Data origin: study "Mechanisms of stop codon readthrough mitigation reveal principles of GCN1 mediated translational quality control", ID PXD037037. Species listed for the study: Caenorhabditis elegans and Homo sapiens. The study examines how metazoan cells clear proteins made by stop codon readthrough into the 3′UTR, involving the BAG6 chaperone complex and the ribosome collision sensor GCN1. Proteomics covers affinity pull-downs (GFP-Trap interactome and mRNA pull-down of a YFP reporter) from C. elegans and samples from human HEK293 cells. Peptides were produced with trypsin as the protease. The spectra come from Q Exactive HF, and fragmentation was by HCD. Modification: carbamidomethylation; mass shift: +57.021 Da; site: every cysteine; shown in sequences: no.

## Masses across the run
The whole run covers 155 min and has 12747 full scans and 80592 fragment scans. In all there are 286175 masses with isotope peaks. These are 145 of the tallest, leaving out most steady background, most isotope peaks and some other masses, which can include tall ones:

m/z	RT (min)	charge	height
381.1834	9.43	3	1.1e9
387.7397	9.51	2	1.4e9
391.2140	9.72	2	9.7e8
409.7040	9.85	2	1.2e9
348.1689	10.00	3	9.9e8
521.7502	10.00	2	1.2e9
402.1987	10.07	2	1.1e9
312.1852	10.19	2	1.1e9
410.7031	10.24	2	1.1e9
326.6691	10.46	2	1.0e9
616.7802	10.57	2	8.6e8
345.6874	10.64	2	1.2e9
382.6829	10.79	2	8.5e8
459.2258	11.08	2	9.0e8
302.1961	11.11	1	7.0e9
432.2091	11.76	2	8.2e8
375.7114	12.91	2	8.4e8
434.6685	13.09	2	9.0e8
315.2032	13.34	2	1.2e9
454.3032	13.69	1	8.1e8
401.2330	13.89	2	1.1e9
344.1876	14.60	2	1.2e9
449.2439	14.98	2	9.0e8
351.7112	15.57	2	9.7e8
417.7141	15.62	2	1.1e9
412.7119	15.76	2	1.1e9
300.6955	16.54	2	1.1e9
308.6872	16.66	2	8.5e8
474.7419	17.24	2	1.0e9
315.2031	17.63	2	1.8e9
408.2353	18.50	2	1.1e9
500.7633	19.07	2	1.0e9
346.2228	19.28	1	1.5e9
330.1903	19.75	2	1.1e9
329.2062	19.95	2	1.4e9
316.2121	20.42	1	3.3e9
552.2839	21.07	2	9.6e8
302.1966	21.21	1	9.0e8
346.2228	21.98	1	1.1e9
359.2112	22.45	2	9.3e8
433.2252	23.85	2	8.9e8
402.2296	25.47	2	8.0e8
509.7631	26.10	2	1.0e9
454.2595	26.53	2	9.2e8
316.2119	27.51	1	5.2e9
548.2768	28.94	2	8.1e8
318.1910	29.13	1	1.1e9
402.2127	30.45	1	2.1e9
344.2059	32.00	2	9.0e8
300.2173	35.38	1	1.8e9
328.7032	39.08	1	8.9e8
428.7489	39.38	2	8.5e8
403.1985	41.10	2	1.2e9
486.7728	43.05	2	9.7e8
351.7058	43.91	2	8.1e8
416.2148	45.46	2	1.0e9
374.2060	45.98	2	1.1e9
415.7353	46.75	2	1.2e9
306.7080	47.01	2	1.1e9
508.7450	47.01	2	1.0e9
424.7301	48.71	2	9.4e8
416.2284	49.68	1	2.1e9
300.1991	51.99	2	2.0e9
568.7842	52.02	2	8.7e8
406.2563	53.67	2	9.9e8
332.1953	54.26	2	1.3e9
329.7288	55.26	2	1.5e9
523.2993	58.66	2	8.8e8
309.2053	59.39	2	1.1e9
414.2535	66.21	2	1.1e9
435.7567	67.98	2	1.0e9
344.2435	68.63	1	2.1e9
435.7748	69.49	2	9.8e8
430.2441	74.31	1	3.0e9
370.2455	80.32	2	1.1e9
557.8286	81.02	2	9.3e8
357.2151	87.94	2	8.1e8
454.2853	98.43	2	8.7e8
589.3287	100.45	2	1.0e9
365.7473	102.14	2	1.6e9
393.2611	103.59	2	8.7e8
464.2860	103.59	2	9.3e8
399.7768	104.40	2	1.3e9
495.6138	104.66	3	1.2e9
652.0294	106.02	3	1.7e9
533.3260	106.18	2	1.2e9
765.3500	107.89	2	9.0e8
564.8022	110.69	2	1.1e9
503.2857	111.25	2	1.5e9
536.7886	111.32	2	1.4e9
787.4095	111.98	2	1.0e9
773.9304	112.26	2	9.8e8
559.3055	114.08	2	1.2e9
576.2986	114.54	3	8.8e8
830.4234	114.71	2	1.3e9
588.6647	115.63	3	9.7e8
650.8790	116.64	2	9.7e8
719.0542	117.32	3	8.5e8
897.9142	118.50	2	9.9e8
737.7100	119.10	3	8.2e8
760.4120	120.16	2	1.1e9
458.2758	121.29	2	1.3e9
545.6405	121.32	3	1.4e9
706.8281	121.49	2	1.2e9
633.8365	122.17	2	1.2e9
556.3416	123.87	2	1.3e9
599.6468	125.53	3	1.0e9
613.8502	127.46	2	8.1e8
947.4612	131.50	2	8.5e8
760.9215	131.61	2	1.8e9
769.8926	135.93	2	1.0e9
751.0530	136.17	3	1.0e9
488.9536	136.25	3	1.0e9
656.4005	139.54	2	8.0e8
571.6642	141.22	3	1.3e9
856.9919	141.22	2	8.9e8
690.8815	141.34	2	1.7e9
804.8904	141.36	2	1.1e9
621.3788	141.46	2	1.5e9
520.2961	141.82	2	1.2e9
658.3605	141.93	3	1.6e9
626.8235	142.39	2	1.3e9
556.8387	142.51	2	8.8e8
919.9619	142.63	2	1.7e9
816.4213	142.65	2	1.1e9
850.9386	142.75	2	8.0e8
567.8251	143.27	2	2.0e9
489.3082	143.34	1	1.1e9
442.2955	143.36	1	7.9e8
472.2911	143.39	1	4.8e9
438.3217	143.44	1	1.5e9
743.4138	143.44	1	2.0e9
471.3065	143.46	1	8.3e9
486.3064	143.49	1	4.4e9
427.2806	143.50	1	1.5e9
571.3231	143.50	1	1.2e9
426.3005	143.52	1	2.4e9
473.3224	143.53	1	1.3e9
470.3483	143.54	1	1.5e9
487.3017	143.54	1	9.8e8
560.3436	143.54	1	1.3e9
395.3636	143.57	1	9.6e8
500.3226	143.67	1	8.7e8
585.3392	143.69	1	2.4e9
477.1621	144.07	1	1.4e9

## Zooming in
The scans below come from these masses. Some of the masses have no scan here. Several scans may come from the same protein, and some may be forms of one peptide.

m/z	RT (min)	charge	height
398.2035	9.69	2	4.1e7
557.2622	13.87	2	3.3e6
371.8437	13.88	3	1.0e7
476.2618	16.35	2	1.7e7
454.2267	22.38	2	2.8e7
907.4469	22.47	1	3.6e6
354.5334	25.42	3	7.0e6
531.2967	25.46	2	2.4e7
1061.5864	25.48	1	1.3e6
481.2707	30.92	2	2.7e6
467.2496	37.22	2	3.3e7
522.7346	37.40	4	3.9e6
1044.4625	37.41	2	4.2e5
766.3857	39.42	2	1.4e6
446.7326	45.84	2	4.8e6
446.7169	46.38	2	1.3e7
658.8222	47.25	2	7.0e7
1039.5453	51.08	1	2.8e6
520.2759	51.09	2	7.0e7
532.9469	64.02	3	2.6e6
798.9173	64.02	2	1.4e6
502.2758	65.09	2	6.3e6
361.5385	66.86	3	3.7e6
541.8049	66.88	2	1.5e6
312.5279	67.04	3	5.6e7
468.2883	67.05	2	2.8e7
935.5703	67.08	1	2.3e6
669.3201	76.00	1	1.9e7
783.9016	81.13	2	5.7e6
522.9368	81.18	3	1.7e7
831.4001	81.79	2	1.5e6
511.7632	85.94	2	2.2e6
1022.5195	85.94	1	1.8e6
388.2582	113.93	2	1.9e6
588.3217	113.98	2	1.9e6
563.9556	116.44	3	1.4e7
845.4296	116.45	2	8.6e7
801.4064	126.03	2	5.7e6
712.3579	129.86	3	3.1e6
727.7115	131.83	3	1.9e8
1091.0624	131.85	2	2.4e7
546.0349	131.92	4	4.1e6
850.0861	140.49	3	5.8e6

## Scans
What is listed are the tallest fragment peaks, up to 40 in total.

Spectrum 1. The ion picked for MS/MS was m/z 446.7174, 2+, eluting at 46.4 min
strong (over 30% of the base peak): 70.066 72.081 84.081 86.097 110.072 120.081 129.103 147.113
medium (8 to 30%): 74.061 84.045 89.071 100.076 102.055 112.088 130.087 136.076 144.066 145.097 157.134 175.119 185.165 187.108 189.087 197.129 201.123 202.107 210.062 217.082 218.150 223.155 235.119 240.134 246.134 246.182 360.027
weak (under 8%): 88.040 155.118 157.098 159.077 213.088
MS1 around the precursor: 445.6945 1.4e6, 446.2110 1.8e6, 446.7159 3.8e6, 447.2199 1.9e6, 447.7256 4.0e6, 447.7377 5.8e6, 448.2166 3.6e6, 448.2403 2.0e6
Proposed sequence: unassigned

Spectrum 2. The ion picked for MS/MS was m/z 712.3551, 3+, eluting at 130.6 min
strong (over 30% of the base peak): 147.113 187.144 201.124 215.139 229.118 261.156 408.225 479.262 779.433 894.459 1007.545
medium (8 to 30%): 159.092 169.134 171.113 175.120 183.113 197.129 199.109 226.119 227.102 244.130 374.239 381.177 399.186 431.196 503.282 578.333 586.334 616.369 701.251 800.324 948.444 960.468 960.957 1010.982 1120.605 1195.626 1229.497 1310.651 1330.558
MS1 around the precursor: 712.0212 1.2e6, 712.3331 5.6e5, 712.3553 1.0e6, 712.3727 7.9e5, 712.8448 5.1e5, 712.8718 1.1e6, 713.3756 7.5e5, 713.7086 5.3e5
Proposed sequence: unassigned

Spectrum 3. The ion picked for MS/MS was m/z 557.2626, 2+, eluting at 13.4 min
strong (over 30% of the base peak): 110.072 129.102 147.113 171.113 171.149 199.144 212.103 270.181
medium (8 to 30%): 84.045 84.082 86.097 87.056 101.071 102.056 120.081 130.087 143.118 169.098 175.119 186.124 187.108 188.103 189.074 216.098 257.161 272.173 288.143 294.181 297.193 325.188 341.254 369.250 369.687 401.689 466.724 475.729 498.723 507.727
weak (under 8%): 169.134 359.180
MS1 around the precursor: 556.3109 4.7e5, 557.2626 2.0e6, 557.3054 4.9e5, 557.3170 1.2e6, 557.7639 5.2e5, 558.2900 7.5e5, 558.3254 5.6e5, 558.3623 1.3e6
Proposed sequence: VPDHSM(+15.99)HFK
Match probability: 0.99
From: Putative succinate dehydrogenase [ubiquinone] cytochrome b small subunit, mitochondrial (sdhd-1, O62215)
Assignments: 84.082 (immonium K-NH3) | 110.072 (immonium H) | 120.081 (immonium F) | 129.102 (y1-H2O) | 130.087 (y1-NH3) | 147.113 (y1) | 169.134 (a2) | 294.181 (y2) | 369.687 (y6-CH4SO 2+) | 401.689 (y6 2+) | 475.729 (y8-CH4SO 2+) | 498.723 (y8-H2O 2+) | 507.727 (y8 2+)

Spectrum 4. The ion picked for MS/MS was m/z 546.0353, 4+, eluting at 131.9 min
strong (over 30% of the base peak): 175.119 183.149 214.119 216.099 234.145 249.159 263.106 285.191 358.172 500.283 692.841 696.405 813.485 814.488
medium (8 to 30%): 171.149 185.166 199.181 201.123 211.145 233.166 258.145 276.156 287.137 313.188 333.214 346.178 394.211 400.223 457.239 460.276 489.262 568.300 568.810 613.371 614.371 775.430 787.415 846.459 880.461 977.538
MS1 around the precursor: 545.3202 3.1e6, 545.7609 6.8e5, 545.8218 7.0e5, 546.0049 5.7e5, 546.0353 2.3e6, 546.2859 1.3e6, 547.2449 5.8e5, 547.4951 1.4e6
Proposed sequence: NTAAVQVLSDAQHASEVALEK
Match probability: 0.90
From: Peptidase_M16 domain-containing protein (ucr-2.1, G5EDD1)
Assignments: 216.099 (b2) | 258.145 (y2-H2O) | 276.156 (y2) | 287.137 (b3) | 358.172 (b4) | 457.239 (b5) | 460.276 (y4) | 692.841 (y13 2+) | 775.430 (y7) | 846.459 (y8)

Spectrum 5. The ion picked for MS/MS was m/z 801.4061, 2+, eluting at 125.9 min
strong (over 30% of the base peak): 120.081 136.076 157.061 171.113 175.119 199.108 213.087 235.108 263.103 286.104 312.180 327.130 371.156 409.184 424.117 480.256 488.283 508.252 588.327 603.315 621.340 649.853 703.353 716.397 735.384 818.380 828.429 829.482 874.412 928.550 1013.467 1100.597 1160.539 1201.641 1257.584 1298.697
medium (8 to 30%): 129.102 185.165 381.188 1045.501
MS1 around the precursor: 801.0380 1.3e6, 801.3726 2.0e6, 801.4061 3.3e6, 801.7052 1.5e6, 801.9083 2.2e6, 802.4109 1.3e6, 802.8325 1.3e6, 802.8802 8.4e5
Proposed sequence: SSEPTGDVILDEALR
Match probability: 0.99
From: Golgi phosphoprotein 3 homolog sauron (CELE_Y47G6A.18, Q9N3S8)
Assignments: 157.061 (b2-H2O) | 175.119 (y1) | 286.104 (b3-H2O) | 371.156 (internal PTGD) | 488.283 (y4) | 603.315 (y5) | 649.853 (y12 2+) | 716.397 (y6) | 829.482 (y7) | 928.550 (y8) | 1100.597 (y10) | 1201.641 (y11) | 1298.697 (y12)

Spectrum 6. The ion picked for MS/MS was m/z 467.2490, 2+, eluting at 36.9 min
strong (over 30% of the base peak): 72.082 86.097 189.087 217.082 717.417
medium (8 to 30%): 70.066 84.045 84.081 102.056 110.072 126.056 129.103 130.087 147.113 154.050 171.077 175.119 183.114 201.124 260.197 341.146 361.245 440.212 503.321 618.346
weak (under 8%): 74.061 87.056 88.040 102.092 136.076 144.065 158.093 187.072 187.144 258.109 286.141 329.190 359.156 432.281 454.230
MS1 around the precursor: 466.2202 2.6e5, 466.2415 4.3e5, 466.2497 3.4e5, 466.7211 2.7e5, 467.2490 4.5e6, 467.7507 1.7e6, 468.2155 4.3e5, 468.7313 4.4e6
Proposed sequence: SEVDAATIK
Match probability: 0.99
From: arginine kinase (CELE_W10C8.5, O45011)
Assignments: 72.082 (immonium V) | 74.061 (immonium T) | 84.045 (immonium E-H2O) | 84.081 (immonium K-NH3) | 86.097 (immonium L/I) | 88.040 (immonium D) | 102.056 (immonium E) | 129.103 (y1-H2O) | 130.087 (y1-NH3) | 147.113 (y1) | 187.072 (internal DA) | 189.087 (a2) | 217.082 (b2) | 258.109 (internal DAA) | 260.197 (y2) | 286.141 (internal VDA) | 359.156 (internal DAAT) | 361.245 (y3) | 432.281 (y4) | 503.321 (y5) | 618.346 (y6) | 717.417 (y7)

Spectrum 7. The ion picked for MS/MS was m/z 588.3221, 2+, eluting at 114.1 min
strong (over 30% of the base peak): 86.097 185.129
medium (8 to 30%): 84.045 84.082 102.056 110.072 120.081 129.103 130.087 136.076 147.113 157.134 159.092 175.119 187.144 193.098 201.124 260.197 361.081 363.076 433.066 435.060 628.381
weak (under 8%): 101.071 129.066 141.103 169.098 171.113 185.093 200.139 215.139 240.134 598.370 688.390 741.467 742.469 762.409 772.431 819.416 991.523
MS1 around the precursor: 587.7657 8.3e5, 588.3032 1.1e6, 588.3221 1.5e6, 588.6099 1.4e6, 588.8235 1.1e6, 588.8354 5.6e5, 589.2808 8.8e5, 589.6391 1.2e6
Proposed sequence: LAATMADELLK
Match probability: 0.99
From: Aminotransferase class I/classII large domain-containing protein (CELE_T25B9.1, Q22768)
Assignments: 84.045 (immonium E-H2O) | 84.082 (immonium K-NH3) | 86.097 (immonium L/I) | 102.056 (immonium E) | 129.103 (y1-H2O) | 130.087 (y1-NH3) | 147.113 (y1) | 157.134 (a2) | 185.129 (b2) | 260.197 (y2) | 688.390 (y6) | 991.523 (y9)

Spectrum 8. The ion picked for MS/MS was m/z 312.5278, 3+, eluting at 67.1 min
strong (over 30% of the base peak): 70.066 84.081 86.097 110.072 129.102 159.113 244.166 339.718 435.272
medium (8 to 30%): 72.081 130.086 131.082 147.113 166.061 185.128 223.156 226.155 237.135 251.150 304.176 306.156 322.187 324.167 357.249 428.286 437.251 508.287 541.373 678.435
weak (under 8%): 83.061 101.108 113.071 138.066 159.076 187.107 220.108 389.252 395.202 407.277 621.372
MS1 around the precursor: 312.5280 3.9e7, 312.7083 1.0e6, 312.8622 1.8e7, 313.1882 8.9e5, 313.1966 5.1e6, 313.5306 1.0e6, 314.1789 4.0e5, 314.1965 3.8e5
Proposed sequence: ASVHIALPK
Match probability: 0.99
From: arginine kinase (CELE_W10C8.5, O45011)
Assignments: 70.066 (immonium P) | 72.081 (immonium V) | 84.081 (immonium K-NH3) | 86.097 (immonium L/I) | 101.108 (immonium K) | 110.072 (immonium H) | 129.102 (y1-H2O) | 130.086 (y1-NH3) | 131.082 (a2) | 147.113 (y1) | 159.076 (b2) | 159.113 (internal SV-CO) | 185.128 (internal IA) | 187.107 (internal SV) | 223.156 (internal HI-CO) | 226.155 (y2-H2O) | 237.135 (internal VH) | 244.166 (y2) | 251.150 (internal HI) | 306.156 (internal SVH-H2O) | 322.187 (internal HIA) | 324.167 (internal SVH) | 339.718 (y6 2+) | 357.249 (y3) | 389.252 (y7 2+) | 395.202 (b4) | 428.286 (y4) | 435.272 (internal HIAL) | 437.251 (internal SVHI) | 508.287 (b5) | 541.373 (y5) | 678.435 (y6)

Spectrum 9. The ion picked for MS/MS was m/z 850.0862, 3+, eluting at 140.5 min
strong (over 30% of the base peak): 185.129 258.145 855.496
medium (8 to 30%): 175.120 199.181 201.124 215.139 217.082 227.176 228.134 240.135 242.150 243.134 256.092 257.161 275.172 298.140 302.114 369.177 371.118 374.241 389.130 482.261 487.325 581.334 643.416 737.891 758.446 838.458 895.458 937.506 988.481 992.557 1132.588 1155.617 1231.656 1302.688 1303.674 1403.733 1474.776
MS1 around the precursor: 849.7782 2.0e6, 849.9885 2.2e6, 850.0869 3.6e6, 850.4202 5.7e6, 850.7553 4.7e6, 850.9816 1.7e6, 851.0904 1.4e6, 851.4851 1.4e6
Proposed sequence: AIEGSDWDTVATFYHPN(+0.98)GVIVQK
Match probability: 0.98
From: DUF4440 domain-containing protein (CELE_Y105C5B.5, Q9U315)
Assignments: 185.129 (b2) | 201.124 (internal TV) | 215.139 (internal IE-CO) | 217.082 (internal DT) | 228.134 (internal VQ) | 243.134 (internal IE) | 257.161 (y2-H2O) | 258.145 (y2-NH3) | 275.172 (y2) | 302.114 (internal DW) | 369.177 (internal PN(+0.98)GV) | 374.241 (y3) | 389.130 (internal EGSD) | 482.261 (internal PN(+0.98)GVI) | 487.325 (y4) | 581.334 (internal PN(+0.98)GVIV) | 643.416 (y6) | 737.891 (y13 2+) | 758.446 (y7) | 855.496 (y8) | 895.458 (y16 2+) | 992.557 (y9) | 1155.617 (y10) | 1302.688 (y11) | 1403.733 (y12) | 1474.776 (y13)

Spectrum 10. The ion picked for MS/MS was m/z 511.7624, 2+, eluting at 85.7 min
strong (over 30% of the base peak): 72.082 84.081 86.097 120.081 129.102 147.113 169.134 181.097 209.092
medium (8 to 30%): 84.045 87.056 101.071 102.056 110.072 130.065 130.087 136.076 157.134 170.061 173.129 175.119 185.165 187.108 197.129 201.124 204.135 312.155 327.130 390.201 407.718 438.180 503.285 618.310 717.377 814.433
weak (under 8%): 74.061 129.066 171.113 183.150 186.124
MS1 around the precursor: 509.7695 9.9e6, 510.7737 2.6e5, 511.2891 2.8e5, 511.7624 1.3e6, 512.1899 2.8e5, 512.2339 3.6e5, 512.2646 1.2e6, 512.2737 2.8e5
Proposed sequence: (-17.03)-QPPVDLGEGK
Match probability: 0.99
From: arginine kinase (CELE_W10C8.5, O45011)
Assignments: 72.082 (immonium V) | 84.045 (a1) | 84.081 (immonium K-NH3) | 86.097 (immonium L/I) | 101.071 (immonium Q) | 102.056 (immonium E) | 129.102 (y1-H2O) | 130.087 (y1-NH3) | 147.113 (y1) | 169.134 (internal PV-CO) | 171.113 (internal LG) | 181.097 (a2) | 186.124 (y2-H2O) | 187.108 (y2-NH3) | 197.129 (internal PV) | 204.135 (y2) | 209.092 (b2) | 312.155 (internal PVD) | 390.201 (y4) | 407.718 (y8 2+) | 503.285 (y5) | 618.310 (y6) | 717.377 (y7) | 814.433 (y8)

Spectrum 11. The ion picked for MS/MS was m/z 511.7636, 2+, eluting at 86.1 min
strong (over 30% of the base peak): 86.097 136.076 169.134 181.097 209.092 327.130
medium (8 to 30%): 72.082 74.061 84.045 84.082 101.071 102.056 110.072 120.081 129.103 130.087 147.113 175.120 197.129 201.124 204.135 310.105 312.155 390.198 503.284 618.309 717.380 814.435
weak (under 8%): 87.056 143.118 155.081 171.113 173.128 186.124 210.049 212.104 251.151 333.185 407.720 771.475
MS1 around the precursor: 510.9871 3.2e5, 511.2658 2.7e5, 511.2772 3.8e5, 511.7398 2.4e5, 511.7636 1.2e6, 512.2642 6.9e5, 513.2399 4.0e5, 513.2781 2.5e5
Same precursor as scan 10 and at about the same time. Shared peaks include scan 10's y1, y2, y4, y5, y6, y7, y8 and y8 2+.
Proposed sequence: (-17.03)-QPPVDLGEGK
Match probability: 0.99
From: arginine kinase (CELE_W10C8.5, O45011)
Assignments: 72.082 (immonium V) | 84.045 (a1) | 84.082 (immonium K-NH3) | 86.097 (immonium L/I) | 101.071 (immonium Q) | 102.056 (immonium E) | 129.103 (y1-H2O) | 130.087 (y1-NH3) | 143.118 (internal LG-CO) | 147.113 (y1) | 169.134 (internal PV-CO) | 171.113 (internal LG) | 181.097 (a2) | 186.124 (y2-H2O) | 197.129 (internal PV) | 204.135 (y2) | 209.092 (b2) | 312.155 (internal PVD) | 390.198 (y4) | 407.720 (y8 2+) | 503.284 (y5) | 618.309 (y6) | 717.380 (y7) | 814.435 (y8)

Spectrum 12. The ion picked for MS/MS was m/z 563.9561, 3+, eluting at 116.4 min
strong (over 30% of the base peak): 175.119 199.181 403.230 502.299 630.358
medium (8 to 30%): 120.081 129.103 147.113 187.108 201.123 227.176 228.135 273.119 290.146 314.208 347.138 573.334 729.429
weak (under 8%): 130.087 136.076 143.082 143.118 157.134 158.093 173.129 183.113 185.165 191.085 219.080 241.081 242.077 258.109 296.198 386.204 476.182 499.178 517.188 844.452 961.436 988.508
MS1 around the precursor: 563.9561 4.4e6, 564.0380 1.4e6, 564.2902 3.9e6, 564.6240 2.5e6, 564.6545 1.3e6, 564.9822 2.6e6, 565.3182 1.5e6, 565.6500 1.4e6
Proposed sequence: IISMQEGSDVGAVLDR
Match probability: 0.99
From: arginine kinase (CELE_W10C8.5, O45011)
Assignments: 158.093 (y1-NH3) | 173.129 (internal IS-CO) | 175.119 (y1) | 183.113 (internal IS-H2O) | 191.085 (internal SM-CO) | 199.181 (a2) | 201.123 (internal IS) | 219.080 (internal SM) | 227.176 (b2) | 228.135 (internal VGA) | 258.109 (internal QE) | 273.119 (y2-NH3) | 290.146 (y2) | 296.198 (b3-H2O) | 314.208 (b3) | 347.138 (internal SMQ) | 386.204 (y3-NH3) | 403.230 (y3) | 476.182 (internal SMQE) | 502.299 (y4) | 573.334 (y5) | 630.358 (y6) | 729.429 (y7) | 844.452 (y8) | 961.436 (b9) | 988.508 (y10)

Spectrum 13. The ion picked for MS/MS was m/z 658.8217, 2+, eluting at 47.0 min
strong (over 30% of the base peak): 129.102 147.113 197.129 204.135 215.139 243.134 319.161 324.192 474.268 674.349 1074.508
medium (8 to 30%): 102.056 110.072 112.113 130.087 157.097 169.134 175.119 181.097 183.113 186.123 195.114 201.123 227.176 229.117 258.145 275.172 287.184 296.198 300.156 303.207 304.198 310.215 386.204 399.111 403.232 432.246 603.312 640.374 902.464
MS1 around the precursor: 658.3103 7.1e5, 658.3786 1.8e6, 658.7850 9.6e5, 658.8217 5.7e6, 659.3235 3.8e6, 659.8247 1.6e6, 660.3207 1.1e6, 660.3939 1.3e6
Proposed sequence: LEGDDLAEAQQK
Match probability: 0.99
From: Putative H/ACA ribonucleoprotein complex subunit 4 (dkc-1, O17919)
Assignments: 102.056 (immonium E) | 129.102 (y1-H2O) | 130.087 (y1-NH3) | 147.113 (y1) | 201.123 (internal DL-CO) | 215.139 (a2) | 229.117 (internal DL) | 243.134 (b2) | 258.145 (y2-NH3) | 275.172 (y2) | 300.156 (b3) | 386.204 (y3-NH3) | 403.232 (y3) | 474.268 (y4) | 603.312 (y5) | 674.349 (y6) | 902.464 (y8) | 1074.508 (y10)

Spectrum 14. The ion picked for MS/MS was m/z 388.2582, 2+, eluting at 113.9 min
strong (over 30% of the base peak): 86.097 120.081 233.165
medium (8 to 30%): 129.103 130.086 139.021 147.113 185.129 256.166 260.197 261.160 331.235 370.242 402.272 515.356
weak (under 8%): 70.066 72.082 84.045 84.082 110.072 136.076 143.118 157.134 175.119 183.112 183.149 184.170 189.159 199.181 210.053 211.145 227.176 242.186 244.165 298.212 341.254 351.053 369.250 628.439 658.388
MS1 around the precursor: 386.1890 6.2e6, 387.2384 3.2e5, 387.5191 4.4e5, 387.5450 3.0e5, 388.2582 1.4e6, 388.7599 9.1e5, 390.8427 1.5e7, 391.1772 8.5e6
Proposed sequence: FLLAALK
Match probability: 0.95
From: Peroxisomal membrane protein 4 (pxmp-4, P91262)
Assignments: 84.082 (immonium K-NH3) | 86.097 (immonium L/I) | 120.081 (immonium F) | 129.103 (y1-H2O) | 130.086 (y1-NH3) | 147.113 (y1) | 157.134 (internal LA-CO) | 185.129 (internal LA) | 199.181 (internal LL-CO) | 227.176 (internal LL) | 233.165 (a2) | 242.186 (y2-H2O) | 256.166 (internal LAA) | 260.197 (y2) | 261.160 (b2) | 298.212 (internal LLA) | 331.235 (y3) | 369.250 (internal LLAA) | 402.272 (y4) | 515.356 (y5) | 628.439 (y6)

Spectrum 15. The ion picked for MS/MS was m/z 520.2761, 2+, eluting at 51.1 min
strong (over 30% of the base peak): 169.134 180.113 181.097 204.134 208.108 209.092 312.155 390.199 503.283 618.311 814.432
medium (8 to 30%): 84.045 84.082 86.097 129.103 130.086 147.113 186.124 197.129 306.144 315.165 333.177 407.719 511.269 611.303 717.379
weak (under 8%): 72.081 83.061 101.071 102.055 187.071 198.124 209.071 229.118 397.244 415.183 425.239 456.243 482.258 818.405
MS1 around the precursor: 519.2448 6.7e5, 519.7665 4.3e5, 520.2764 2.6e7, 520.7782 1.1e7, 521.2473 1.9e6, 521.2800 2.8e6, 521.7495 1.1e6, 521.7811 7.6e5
Compared with scan 11, this peptide measures about 17.03 Da heavier. Shared peaks include scan 11's y1, y2, y4, y5, y6, y7, y8 and y8 2+.
Proposed sequence: QPPVDLGEGK
Match probability: 0.99
From: arginine kinase (CELE_W10C8.5, O45011)
Assignments: 72.081 (immonium V) | 84.045 (immonium E-H2O) | 84.082 (immonium K-NH3) | 86.097 (immonium L/I) | 101.071 (a1) | 102.055 (immonium E) | 129.103 (y1-H2O) | 130.086 (y1-NH3) | 147.113 (y1) | 169.134 (internal PV-CO) | 186.124 (y2-H2O) | 187.071 (internal GE) | 197.129 (internal PV) | 198.124 (a2) | 204.134 (y2) | 208.108 (b2-H2O) | 209.092 (b2-NH3) | 229.118 (internal DL) | 306.144 (b3-NH3) | 312.155 (internal PVD) | 315.165 (y3-H2O) | 333.177 (y3) | 390.199 (y4) | 407.719 (y8 2+) | 415.183 (internal DLGE) | 425.239 (internal PVDL) | 456.243 (y9 2+) | 503.283 (y5) | 511.269 (parent-H2O 2+) | 611.303 (internal PVDLGE) | 618.311 (y6) | 717.379 (y7) | 814.432 (y8) | 818.405 (b8-H2O)

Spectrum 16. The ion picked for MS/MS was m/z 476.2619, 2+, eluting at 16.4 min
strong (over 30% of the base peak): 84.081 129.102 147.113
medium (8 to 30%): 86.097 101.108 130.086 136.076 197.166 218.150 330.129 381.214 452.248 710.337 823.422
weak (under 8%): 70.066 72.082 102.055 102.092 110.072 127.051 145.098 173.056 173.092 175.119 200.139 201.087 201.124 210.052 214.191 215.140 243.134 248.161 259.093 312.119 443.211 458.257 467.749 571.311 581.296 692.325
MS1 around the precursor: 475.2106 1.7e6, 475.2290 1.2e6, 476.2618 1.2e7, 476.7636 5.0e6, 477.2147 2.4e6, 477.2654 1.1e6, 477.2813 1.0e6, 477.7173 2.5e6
Proposed sequence: KIEEAYAK
Match probability: 0.99
From: arginine kinase (CELE_W10C8.5, O45011)
Assignments: 84.081 (immonium K-NH3) | 86.097 (immonium L/I) | 101.108 (a1) | 102.055 (immonium E) | 129.102 (y1-H2O) | 130.086 (y1-NH3) | 136.076 (immonium Y) | 147.113 (y1) | 173.092 (internal EA-CO) | 200.139 (y2-H2O) | 201.087 (internal EA) | 201.124 (y2-NH3) | 214.191 (a2) | 215.140 (internal IE-CO) | 218.150 (y2) | 243.134 (internal IE) | 259.093 (internal EE) | 312.119 (internal EEA-H2O) | 330.129 (internal EEA) | 381.214 (y3) | 443.211 (internal IEEA) | 452.248 (y4) | 467.749 (parent-NH3 2+) | 571.311 (b5) | 581.296 (y5) | 692.325 (y6-H2O) | 710.337 (y6) | 823.422 (y7)

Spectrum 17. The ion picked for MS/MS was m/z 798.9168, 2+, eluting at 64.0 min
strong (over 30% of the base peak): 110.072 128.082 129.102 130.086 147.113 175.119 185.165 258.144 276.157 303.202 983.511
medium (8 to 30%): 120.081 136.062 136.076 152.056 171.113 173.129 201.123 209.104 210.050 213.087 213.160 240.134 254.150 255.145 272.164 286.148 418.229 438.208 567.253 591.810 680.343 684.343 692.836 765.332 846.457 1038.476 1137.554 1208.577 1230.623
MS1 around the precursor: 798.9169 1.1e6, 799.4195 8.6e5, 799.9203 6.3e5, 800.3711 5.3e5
Against scan 4, this peptide measures about 584.29 Da lighter. The peaks in common include that scan's y2, y8 and y13 2+.
Proposed sequence: VLSDAQHASEVALEK
Match probability: 0.99
From: Peptidase_M16 domain-containing protein (ucr-2.1, G5EDD1)
Assignments: 110.072 (immonium H) | 129.102 (y1-H2O) | 130.086 (y1-NH3) | 147.113 (y1) | 171.113 (internal VA) | 173.129 (internal LS-CO) | 185.165 (a2) | 201.123 (internal LS) | 209.104 (internal HA) | 213.160 (b2) | 258.144 (y2-H2O) | 276.157 (y2) | 591.810 (y11 2+) | 692.836 (y13 2+) | 846.457 (y8) | 983.511 (y9) | 1038.476 (b10) | 1137.554 (b11) | 1208.577 (b12)

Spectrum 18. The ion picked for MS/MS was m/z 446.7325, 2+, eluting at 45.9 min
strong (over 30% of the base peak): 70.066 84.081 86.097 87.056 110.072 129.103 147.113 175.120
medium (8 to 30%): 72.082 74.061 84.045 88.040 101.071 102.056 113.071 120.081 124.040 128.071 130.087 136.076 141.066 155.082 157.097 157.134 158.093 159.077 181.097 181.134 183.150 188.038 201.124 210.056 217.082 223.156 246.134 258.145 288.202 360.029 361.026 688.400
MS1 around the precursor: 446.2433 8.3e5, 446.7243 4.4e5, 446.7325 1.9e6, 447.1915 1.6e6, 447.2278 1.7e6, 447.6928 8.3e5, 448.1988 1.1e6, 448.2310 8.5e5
Proposed sequence: GM(+15.99)DTALLR
Match probability: 0.90
From: Uncharacterized protein (CELE_F10E7.6, Q19303)
Assignments: 74.061 (immonium T) | 86.097 (immonium L/I) | 88.040 (immonium D) | 141.066 (b2-CH4SO) | 158.093 (y1-NH3) | 175.120 (y1) | 288.202 (y2) | 688.400 (y6)

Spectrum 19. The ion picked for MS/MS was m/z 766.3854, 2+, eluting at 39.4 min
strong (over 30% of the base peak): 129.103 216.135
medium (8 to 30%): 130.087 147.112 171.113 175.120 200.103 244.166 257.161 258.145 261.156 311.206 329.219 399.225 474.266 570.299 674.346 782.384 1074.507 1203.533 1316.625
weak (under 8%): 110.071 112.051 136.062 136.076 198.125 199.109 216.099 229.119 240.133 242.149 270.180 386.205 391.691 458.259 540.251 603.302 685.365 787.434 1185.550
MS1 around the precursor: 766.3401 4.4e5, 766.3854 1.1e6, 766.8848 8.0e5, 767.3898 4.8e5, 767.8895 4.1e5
Against scan 13, this peptide measures about 215.13 Da heavier. Recurring here: scan 13's y1, y4, y5, y6 and y10. Moved by the same mass: that scan's b2 to 458.259 (b4 here).
Proposed sequence: SKLEGDDLAEAQQK
Match probability: 0.99
From: Putative H/ACA ribonucleoprotein complex subunit 4 (dkc-1, O17919)
Assignments: 129.103 (y1-H2O) | 130.087 (y1-NH3) | 147.112 (y1) | 198.125 (b2-H2O) | 199.109 (b2-NH3) | 200.103 (internal AQ) | 216.135 (b2) | 229.119 (internal DL) | 257.161 (y2-H2O) | 258.145 (y2-NH3) | 311.206 (b3-H2O) | 329.219 (b3) | 386.205 (y3-NH3) | 458.259 (b4) | 474.266 (y4) | 603.302 (y5) | 674.346 (y6) | 787.434 (y7) | 1074.507 (y10) | 1185.550 (y11-H2O) | 1203.533 (y11) | 1316.625 (y12)

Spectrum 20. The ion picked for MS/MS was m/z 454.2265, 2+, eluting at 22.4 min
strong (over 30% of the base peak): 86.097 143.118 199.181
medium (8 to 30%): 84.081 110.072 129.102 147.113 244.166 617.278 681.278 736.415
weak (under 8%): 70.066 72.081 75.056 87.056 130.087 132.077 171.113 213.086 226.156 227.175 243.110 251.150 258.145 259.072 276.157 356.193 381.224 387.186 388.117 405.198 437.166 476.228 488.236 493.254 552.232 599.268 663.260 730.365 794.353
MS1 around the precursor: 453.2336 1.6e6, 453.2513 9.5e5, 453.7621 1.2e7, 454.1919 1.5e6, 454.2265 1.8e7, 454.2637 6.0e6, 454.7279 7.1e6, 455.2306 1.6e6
Proposed sequence: LIEM(+15.99)EEK
Match probability: 0.98
From: arginine kinase (CELE_W10C8.5, O45011)
Assignments: 84.081 (immonium K-NH3) | 86.097 (immonium L/I) | 129.102 (y1-H2O) | 130.087 (y1-NH3) | 147.113 (y1) | 199.181 (a2) | 227.175 (b2) | 258.145 (y2-H2O) | 276.157 (y2) | 387.186 (y3-H2O) | 405.198 (y3) | 488.236 (y4-CH4SO) | 552.232 (y4) | 617.278 (y5-CH4SO) | 663.260 (y5-H2O) | 681.278 (y5) | 730.365 (y6-CH4SO) | 794.353 (y6)

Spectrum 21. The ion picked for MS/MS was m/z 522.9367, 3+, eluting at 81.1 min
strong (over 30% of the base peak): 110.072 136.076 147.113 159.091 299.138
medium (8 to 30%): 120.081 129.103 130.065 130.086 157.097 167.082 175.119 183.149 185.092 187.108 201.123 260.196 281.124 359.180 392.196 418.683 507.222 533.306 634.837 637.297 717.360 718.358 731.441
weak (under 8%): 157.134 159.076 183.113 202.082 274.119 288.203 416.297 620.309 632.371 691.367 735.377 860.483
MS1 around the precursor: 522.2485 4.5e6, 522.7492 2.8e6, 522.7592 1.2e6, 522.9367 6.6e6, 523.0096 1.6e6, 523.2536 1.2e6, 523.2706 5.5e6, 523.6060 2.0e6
Proposed sequence: PSNPSSHEVVSWIK
Match probability: 0.99
From: Putative H/ACA ribonucleoprotein complex subunit 4 (dkc-1, O17919)
Assignments: 110.072 (immonium H) | 129.103 (y1-H2O) | 130.086 (y1-NH3) | 147.113 (y1) | 157.097 (a2) | 159.091 (immonium W) | 167.082 (b2-H2O) | 185.092 (b2) | 187.108 (internal VS) | 202.082 (internal SN) | 260.196 (y2) | 274.119 (internal SW) | 281.124 (b3-H2O) | 299.138 (b3) | 418.683 (b8 2+) | 533.306 (y4) | 632.371 (y5) | 634.837 (y11 2+) | 637.297 (internal PSSHEV) | 731.441 (y6) | 735.377 (y13 2+) | 860.483 (y7)

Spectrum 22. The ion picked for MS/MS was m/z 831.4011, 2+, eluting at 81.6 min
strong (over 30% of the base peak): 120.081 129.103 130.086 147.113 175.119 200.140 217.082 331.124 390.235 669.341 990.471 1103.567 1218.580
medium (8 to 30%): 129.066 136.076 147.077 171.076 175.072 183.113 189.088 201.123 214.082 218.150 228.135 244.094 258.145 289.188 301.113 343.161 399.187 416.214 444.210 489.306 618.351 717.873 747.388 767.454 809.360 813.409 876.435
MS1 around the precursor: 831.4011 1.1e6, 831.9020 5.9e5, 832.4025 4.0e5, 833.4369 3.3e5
Proposed sequence: TDNIDLNEEEVTAAK
Match probability: 0.99
From: Hypoxia up-regulated protein 1 (CELE_T14G8.3, Q22515)
Assignments: 129.103 (y1-H2O) | 130.086 (y1-NH3) | 147.113 (y1) | 189.088 (a2) | 200.140 (y2-H2O) | 201.123 (y2-NH3) | 217.082 (b2) | 218.150 (y2) | 228.135 (internal NI) | 244.094 (internal NE) | 289.188 (y3) | 331.124 (b3) | 343.161 (internal DNI) | 390.235 (y4) | 416.214 (a4) | 444.210 (b4) | 489.306 (y5) | 618.351 (y6) | 747.388 (y7) | 876.435 (y8) | 990.471 (y9) | 1103.567 (y10) | 1218.580 (y11)

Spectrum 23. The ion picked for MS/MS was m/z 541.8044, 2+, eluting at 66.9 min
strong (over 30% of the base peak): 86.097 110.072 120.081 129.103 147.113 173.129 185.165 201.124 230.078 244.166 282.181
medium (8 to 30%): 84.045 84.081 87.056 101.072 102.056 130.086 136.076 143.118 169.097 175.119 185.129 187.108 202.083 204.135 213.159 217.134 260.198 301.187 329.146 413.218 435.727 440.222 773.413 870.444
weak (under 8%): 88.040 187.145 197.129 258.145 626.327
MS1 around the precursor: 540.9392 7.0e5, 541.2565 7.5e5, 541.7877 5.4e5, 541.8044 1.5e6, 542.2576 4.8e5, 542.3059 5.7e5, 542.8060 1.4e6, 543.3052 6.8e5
Proposed sequence: VLPFNVHEK
Match probability: 0.95
From: Hypoxia up-regulated protein 1 (CELE_T14G8.3, Q22515)
Assignments: 84.045 (immonium E-H2O) | 84.081 (immonium K-NH3) | 86.097 (immonium L/I) | 87.056 (immonium N) | 102.056 (immonium E) | 110.072 (immonium H) | 120.081 (immonium F) | 129.103 (y1-H2O) | 130.086 (y1-NH3) | 147.113 (y1) | 185.165 (a2) | 213.159 (b2) | 258.145 (y2-H2O) | 413.218 (y3) | 435.727 (y7 2+) | 626.327 (y5) | 870.444 (y7)

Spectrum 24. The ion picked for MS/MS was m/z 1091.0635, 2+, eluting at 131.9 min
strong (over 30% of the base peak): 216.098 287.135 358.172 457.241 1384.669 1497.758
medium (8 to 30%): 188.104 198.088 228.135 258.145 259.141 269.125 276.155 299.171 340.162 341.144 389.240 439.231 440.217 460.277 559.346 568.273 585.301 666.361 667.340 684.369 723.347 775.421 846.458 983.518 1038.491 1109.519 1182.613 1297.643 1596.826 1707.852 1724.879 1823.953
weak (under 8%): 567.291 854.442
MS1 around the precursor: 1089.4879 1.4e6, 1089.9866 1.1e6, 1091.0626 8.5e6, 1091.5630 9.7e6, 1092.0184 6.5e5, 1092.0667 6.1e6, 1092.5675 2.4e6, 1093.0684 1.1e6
Same neutral mass as scan 4, at another charge and at about the same time. The peaks in common include scan 4's b2, b3, b4, b5, y2, y4, y7 and y8.
Proposed sequence: NTAAVQVLSDAQHASEVALEK
Match probability: 0.99
From: Peptidase_M16 domain-containing protein (ucr-2.1, G5EDD1)
Assignments: 188.104 (a2) | 198.088 (b2-H2O) | 216.098 (b2) | 228.135 (internal VQ) | 258.145 (y2-H2O) | 259.141 (a3) | 269.125 (b3-H2O) | 276.155 (y2) | 287.135 (b3) | 299.171 (internal AVQ) | 340.162 (b4-H2O) | 341.144 (b4-NH3) | 358.172 (b4) | 389.240 (y3) | 439.231 (b5-H2O) | 440.217 (b5-NH3) | 457.241 (b5) | 460.277 (y4) | 559.346 (y5) | 567.291 (b6-H2O) | 568.273 (b6-NH3) | 585.301 (b6) | 666.361 (b7-H2O) | 667.340 (b7-NH3) | 684.369 (b7) | 775.421 (y7) | 846.458 (y8) | 983.518 (y9) | 1182.613 (y11) | 1297.643 (y12) | 1384.669 (y13) | 1497.758 (y14) | 1596.826 (y15) | 1707.852 (y16-NH3) | 1724.879 (y16) | 1823.953 (y17)

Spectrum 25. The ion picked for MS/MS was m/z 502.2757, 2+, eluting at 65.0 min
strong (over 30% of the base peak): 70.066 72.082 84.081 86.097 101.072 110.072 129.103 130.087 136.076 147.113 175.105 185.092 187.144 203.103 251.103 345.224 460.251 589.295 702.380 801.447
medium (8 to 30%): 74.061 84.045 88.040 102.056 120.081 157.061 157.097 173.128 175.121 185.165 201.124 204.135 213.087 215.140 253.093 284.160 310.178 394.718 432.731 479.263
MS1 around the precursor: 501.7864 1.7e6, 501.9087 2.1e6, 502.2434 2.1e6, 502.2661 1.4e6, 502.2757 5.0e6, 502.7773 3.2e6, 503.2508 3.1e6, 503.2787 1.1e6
Proposed sequence: TTVLEN(+0.98)GLR
Match probability: 0.99
From: Peptidase_M16 domain-containing protein (ucr-2.1, G5EDD1)
Assignments: 72.082 (immonium V) | 74.061 (a1) | 84.045 (immonium E-H2O) | 86.097 (immonium L/I) | 102.056 (immonium E) | 173.128 (internal TV-CO) | 175.105 (a2) | 175.121 (y1) | 185.092 (b2-H2O) | 201.124 (internal TV) | 203.103 (b2) | 284.160 (b3-H2O) | 345.224 (y3) | 460.251 (y4) | 589.295 (y5) | 702.380 (y6) | 801.447 (y7)

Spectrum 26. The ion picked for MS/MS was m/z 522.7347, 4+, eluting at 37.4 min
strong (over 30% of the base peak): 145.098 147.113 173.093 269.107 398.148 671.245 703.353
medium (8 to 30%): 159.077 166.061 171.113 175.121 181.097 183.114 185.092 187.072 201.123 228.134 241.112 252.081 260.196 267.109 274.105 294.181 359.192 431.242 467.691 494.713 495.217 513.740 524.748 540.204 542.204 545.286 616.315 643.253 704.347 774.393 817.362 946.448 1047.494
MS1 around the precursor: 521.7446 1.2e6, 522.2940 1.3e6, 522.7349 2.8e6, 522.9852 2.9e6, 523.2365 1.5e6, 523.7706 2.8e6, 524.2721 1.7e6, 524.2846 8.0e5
Proposed sequence: MHESGEPTTATGDASANHFK
Match probability: 0.99
From: Mitochondrial ornithine transporter 1 (CELE_T10F2.2, Q10050)
Assignments: 145.098 (internal TA-CO) | 147.113 (y1) | 159.077 (internal TG) | 173.093 (internal TA) | 187.072 (internal GE) | 241.112 (a2) | 267.109 (internal HE) | 269.107 (b2) | 274.105 (internal ESG) | 294.181 (y2) | 398.148 (b3) | 431.242 (y3) | 542.204 (b5) | 545.286 (y4) | 616.315 (y5) | 643.253 (a6) | 671.245 (b6) | 703.353 (y6) | 774.393 (y7) | 946.448 (y9) | 1047.494 (y10)

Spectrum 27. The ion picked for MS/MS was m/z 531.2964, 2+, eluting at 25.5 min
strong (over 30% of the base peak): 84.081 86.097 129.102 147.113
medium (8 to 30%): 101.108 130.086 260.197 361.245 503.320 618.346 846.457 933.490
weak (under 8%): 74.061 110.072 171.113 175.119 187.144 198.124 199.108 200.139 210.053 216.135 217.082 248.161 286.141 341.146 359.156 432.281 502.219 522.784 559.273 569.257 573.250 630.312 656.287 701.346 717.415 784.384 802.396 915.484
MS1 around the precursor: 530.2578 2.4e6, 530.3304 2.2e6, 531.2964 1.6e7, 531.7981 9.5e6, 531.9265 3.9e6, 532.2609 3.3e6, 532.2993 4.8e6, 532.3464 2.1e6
Compared with scan 6, this peptide measures about 128.09 Da heavier. Recurring here: that scan's y1, y2, y3, y4, y5, y6 and y7.
Proposed sequence: KSEVDAATIK
Match probability: 0.99
From: arginine kinase (CELE_W10C8.5, O45011)
Assignments: 74.061 (immonium T) | 84.081 (immonium K-NH3) | 86.097 (immonium L/I) | 101.108 (a1) | 129.102 (y1-H2O) | 130.086 (y1-NH3) | 147.113 (y1) | 198.124 (b2-H2O) | 199.108 (b2-NH3) | 216.135 (b2) | 217.082 (internal SE) | 260.197 (y2) | 286.141 (internal VDA) | 359.156 (internal DAAT) | 361.245 (y3) | 432.281 (y4) | 503.320 (y5) | 522.784 (parent-NH3 2+) | 559.273 (b5) | 618.346 (y6) | 630.312 (b6) | 701.346 (b7) | 717.415 (y7) | 784.384 (b8-H2O) | 802.396 (b8) | 846.457 (y8) | 915.484 (b9) | 933.490 (y9)

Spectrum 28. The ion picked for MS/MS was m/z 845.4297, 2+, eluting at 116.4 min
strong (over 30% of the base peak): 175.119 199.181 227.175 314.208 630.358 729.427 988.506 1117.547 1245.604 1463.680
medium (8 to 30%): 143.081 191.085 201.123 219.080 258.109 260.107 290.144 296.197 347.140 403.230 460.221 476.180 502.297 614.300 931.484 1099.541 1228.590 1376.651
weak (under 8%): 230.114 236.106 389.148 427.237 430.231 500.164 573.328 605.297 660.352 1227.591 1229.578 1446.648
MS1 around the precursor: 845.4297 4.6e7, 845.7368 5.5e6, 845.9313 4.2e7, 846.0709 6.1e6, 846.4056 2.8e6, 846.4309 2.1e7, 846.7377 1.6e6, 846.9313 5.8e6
Same neutral mass as scan 12, in a different charge state and at about the same time. Shared peaks include that scan's y1, y2, y3, y4, y5, y6, y7 and y10.
Proposed sequence: IISMQEGSDVGAVLDR
Match probability: 0.99
From: arginine kinase (CELE_W10C8.5, O45011)
Assignments: 175.119 (y1) | 191.085 (internal SM-CO) | 199.181 (a2) | 201.123 (internal IS) | 219.080 (internal SM) | 227.175 (b2) | 230.114 (internal QE-CO) | 258.109 (internal QE) | 260.107 (internal MQ) | 290.144 (y2) | 296.197 (b3-H2O) | 314.208 (b3) | 347.140 (internal SMQ) | 389.148 (internal MQE) | 403.230 (y3) | 427.237 (b4-H2O) | 460.221 (internal ISMQ) | 476.180 (internal SMQE) | 502.297 (y4) | 573.328 (y5) | 614.300 (y12-H2O 2+) | 630.358 (y6) | 729.427 (y7) | 931.484 (y9) | 988.506 (y10) | 1099.541 (y11-H2O) | 1117.547 (y11) | 1227.591 (y12-H2O) | 1228.590 (y12-NH3) | 1245.604 (y12) | 1376.651 (y13) | 1446.648 (y14-NH3) | 1463.680 (y14)

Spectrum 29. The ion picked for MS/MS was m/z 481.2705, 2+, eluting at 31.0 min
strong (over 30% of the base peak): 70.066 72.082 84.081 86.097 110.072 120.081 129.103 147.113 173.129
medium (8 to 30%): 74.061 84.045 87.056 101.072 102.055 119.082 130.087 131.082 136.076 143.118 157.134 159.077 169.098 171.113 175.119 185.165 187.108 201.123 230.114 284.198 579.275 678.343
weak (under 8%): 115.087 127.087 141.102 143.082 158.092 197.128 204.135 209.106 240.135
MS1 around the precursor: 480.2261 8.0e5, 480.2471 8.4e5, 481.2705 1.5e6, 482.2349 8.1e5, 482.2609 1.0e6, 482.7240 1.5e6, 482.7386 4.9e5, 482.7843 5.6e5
Proposed sequence: VALVGSSGSGK
Match probability: 0.99
From: Heavy metal tolerance factor 1 (hmt-1, G5EFD4)
Assignments: 72.082 (immonium V) | 84.081 (immonium K-NH3) | 86.097 (immonium L/I) | 129.103 (y1-H2O) | 130.087 (y1-NH3) | 143.118 (a2) | 147.113 (y1) | 171.113 (b2) | 187.108 (y2-NH3) | 204.135 (y2) | 209.106 (y5-H2O 2+) | 284.198 (b3) | 579.275 (y7) | 678.343 (y8)

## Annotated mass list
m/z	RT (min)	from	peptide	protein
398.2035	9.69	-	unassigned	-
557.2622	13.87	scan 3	VPDHSM(+15.99)HFK	sdhd-1
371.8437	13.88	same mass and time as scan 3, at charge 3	VPDHSM(+15.99)HFK	sdhd-1
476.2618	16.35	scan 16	KIEEAYAK	arginine kinase (O45011)
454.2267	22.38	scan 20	LIEM(+15.99)EEK	arginine kinase (O45011)
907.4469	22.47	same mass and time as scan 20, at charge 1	LIEM(+15.99)EEK	arginine kinase (O45011)
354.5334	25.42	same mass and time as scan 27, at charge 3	KSEVDAATIK	arginine kinase (O45011)
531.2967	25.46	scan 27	KSEVDAATIK	arginine kinase (O45011)
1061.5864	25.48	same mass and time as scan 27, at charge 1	KSEVDAATIK	arginine kinase (O45011)
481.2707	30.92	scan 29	VALVGSSGSGK	hmt-1
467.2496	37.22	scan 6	SEVDAATIK	arginine kinase (O45011)
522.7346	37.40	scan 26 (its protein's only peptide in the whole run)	MHESGEPTTATGDASANHFK	Mitochondrial ornithine transporter 1 (Q10050) (rests on one peptide)
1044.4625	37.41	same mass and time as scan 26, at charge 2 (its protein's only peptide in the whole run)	MHESGEPTTATGDASANHFK	Mitochondrial ornithine transporter 1 (Q10050) (rests on one peptide)
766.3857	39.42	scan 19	SKLEGDDLAEAQQK	dkc-1
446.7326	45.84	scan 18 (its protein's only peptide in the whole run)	GM(+15.99)DTALLR	Uncharacterized protein (Q19303) (rests on one peptide)
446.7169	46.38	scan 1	unassigned	-
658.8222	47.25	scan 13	LEGDDLAEAQQK	dkc-1
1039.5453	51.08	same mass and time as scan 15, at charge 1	QPPVDLGEGK	arginine kinase (O45011)
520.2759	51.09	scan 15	QPPVDLGEGK	arginine kinase (O45011)
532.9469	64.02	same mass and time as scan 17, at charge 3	VLSDAQHASEVALEK	ucr-2.1
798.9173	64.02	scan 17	VLSDAQHASEVALEK	ucr-2.1
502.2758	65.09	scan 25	TTVLEN(+0.98)GLR	ucr-2.1
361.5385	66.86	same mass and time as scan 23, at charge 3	VLPFNVHEK	Hypoxia up-regulated protein 1 (Q22515)
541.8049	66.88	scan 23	VLPFNVHEK	Hypoxia up-regulated protein 1 (Q22515)
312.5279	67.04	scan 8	ASVHIALPK	arginine kinase (O45011)
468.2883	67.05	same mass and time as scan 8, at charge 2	ASVHIALPK	arginine kinase (O45011)
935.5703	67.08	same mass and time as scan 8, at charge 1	ASVHIALPK	arginine kinase (O45011)
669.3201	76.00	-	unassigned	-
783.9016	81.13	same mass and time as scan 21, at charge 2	PSNPSSHEVVSWIK	dkc-1
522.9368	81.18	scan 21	PSNPSSHEVVSWIK	dkc-1
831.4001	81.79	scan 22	TDNIDLNEEEVTAAK	Hypoxia up-regulated protein 1 (Q22515)
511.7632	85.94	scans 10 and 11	(-17.03)-QPPVDLGEGK	arginine kinase (O45011)
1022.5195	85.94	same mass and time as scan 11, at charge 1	(-17.03)-QPPVDLGEGK	arginine kinase (O45011)
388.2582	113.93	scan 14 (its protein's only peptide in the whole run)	FLLAALK	pxmp-4 (rests on one peptide)
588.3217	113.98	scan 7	LAATMADELLK	Aminotransferase class I/classII large domain-containing protein (Q22768)
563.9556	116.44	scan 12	IISMQEGSDVGAVLDR	arginine kinase (O45011)
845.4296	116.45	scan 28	IISMQEGSDVGAVLDR	arginine kinase (O45011)
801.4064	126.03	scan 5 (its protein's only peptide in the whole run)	SSEPTGDVILDEALR	Golgi phosphoprotein 3 homolog sauron (Q9N3S8) (rests on one peptide)
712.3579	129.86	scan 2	unassigned	-
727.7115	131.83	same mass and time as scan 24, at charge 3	NTAAVQVLSDAQHASEVALEK	ucr-2.1
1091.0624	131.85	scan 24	NTAAVQVLSDAQHASEVALEK	ucr-2.1
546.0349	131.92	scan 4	NTAAVQVLSDAQHASEVALEK	ucr-2.1
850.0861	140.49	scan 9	AIEGSDWDTVATFYHPN(+0.98)GVIVQK	DUF4440 domain-containing protein (Q9U315)

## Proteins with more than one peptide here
- Scans 4, 17, 24 and 25: 3 peptides of Peptidase_M16 domain-containing protein (ucr-2.1, G5EDD1). These scans cover residues 41-49 and 349-369 of its 424 residues.
- Scans 6, 8, 10, 11, 12, 15, 16, 20, 27 and 28: 7 peptides of arginine kinase (CELE_W10C8.5, O45011). These scans cover residues 38-55, 139-148, 273-288, 324-332 and 391-397 of its 399 residues.
- Scans 13, 19 and 21: 3 peptides of Putative H/ACA ribonucleoprotein complex subunit 4 (dkc-1, O17919). These scans cover residues 8-21 and 85-98 of its 445 residues.
- Scans 22 and 23: 2 peptides of Hypoxia up-regulated protein 1 (CELE_T14G8.3, Q22515). These scans cover residues 424-432 and 636-650 of its 921 residues.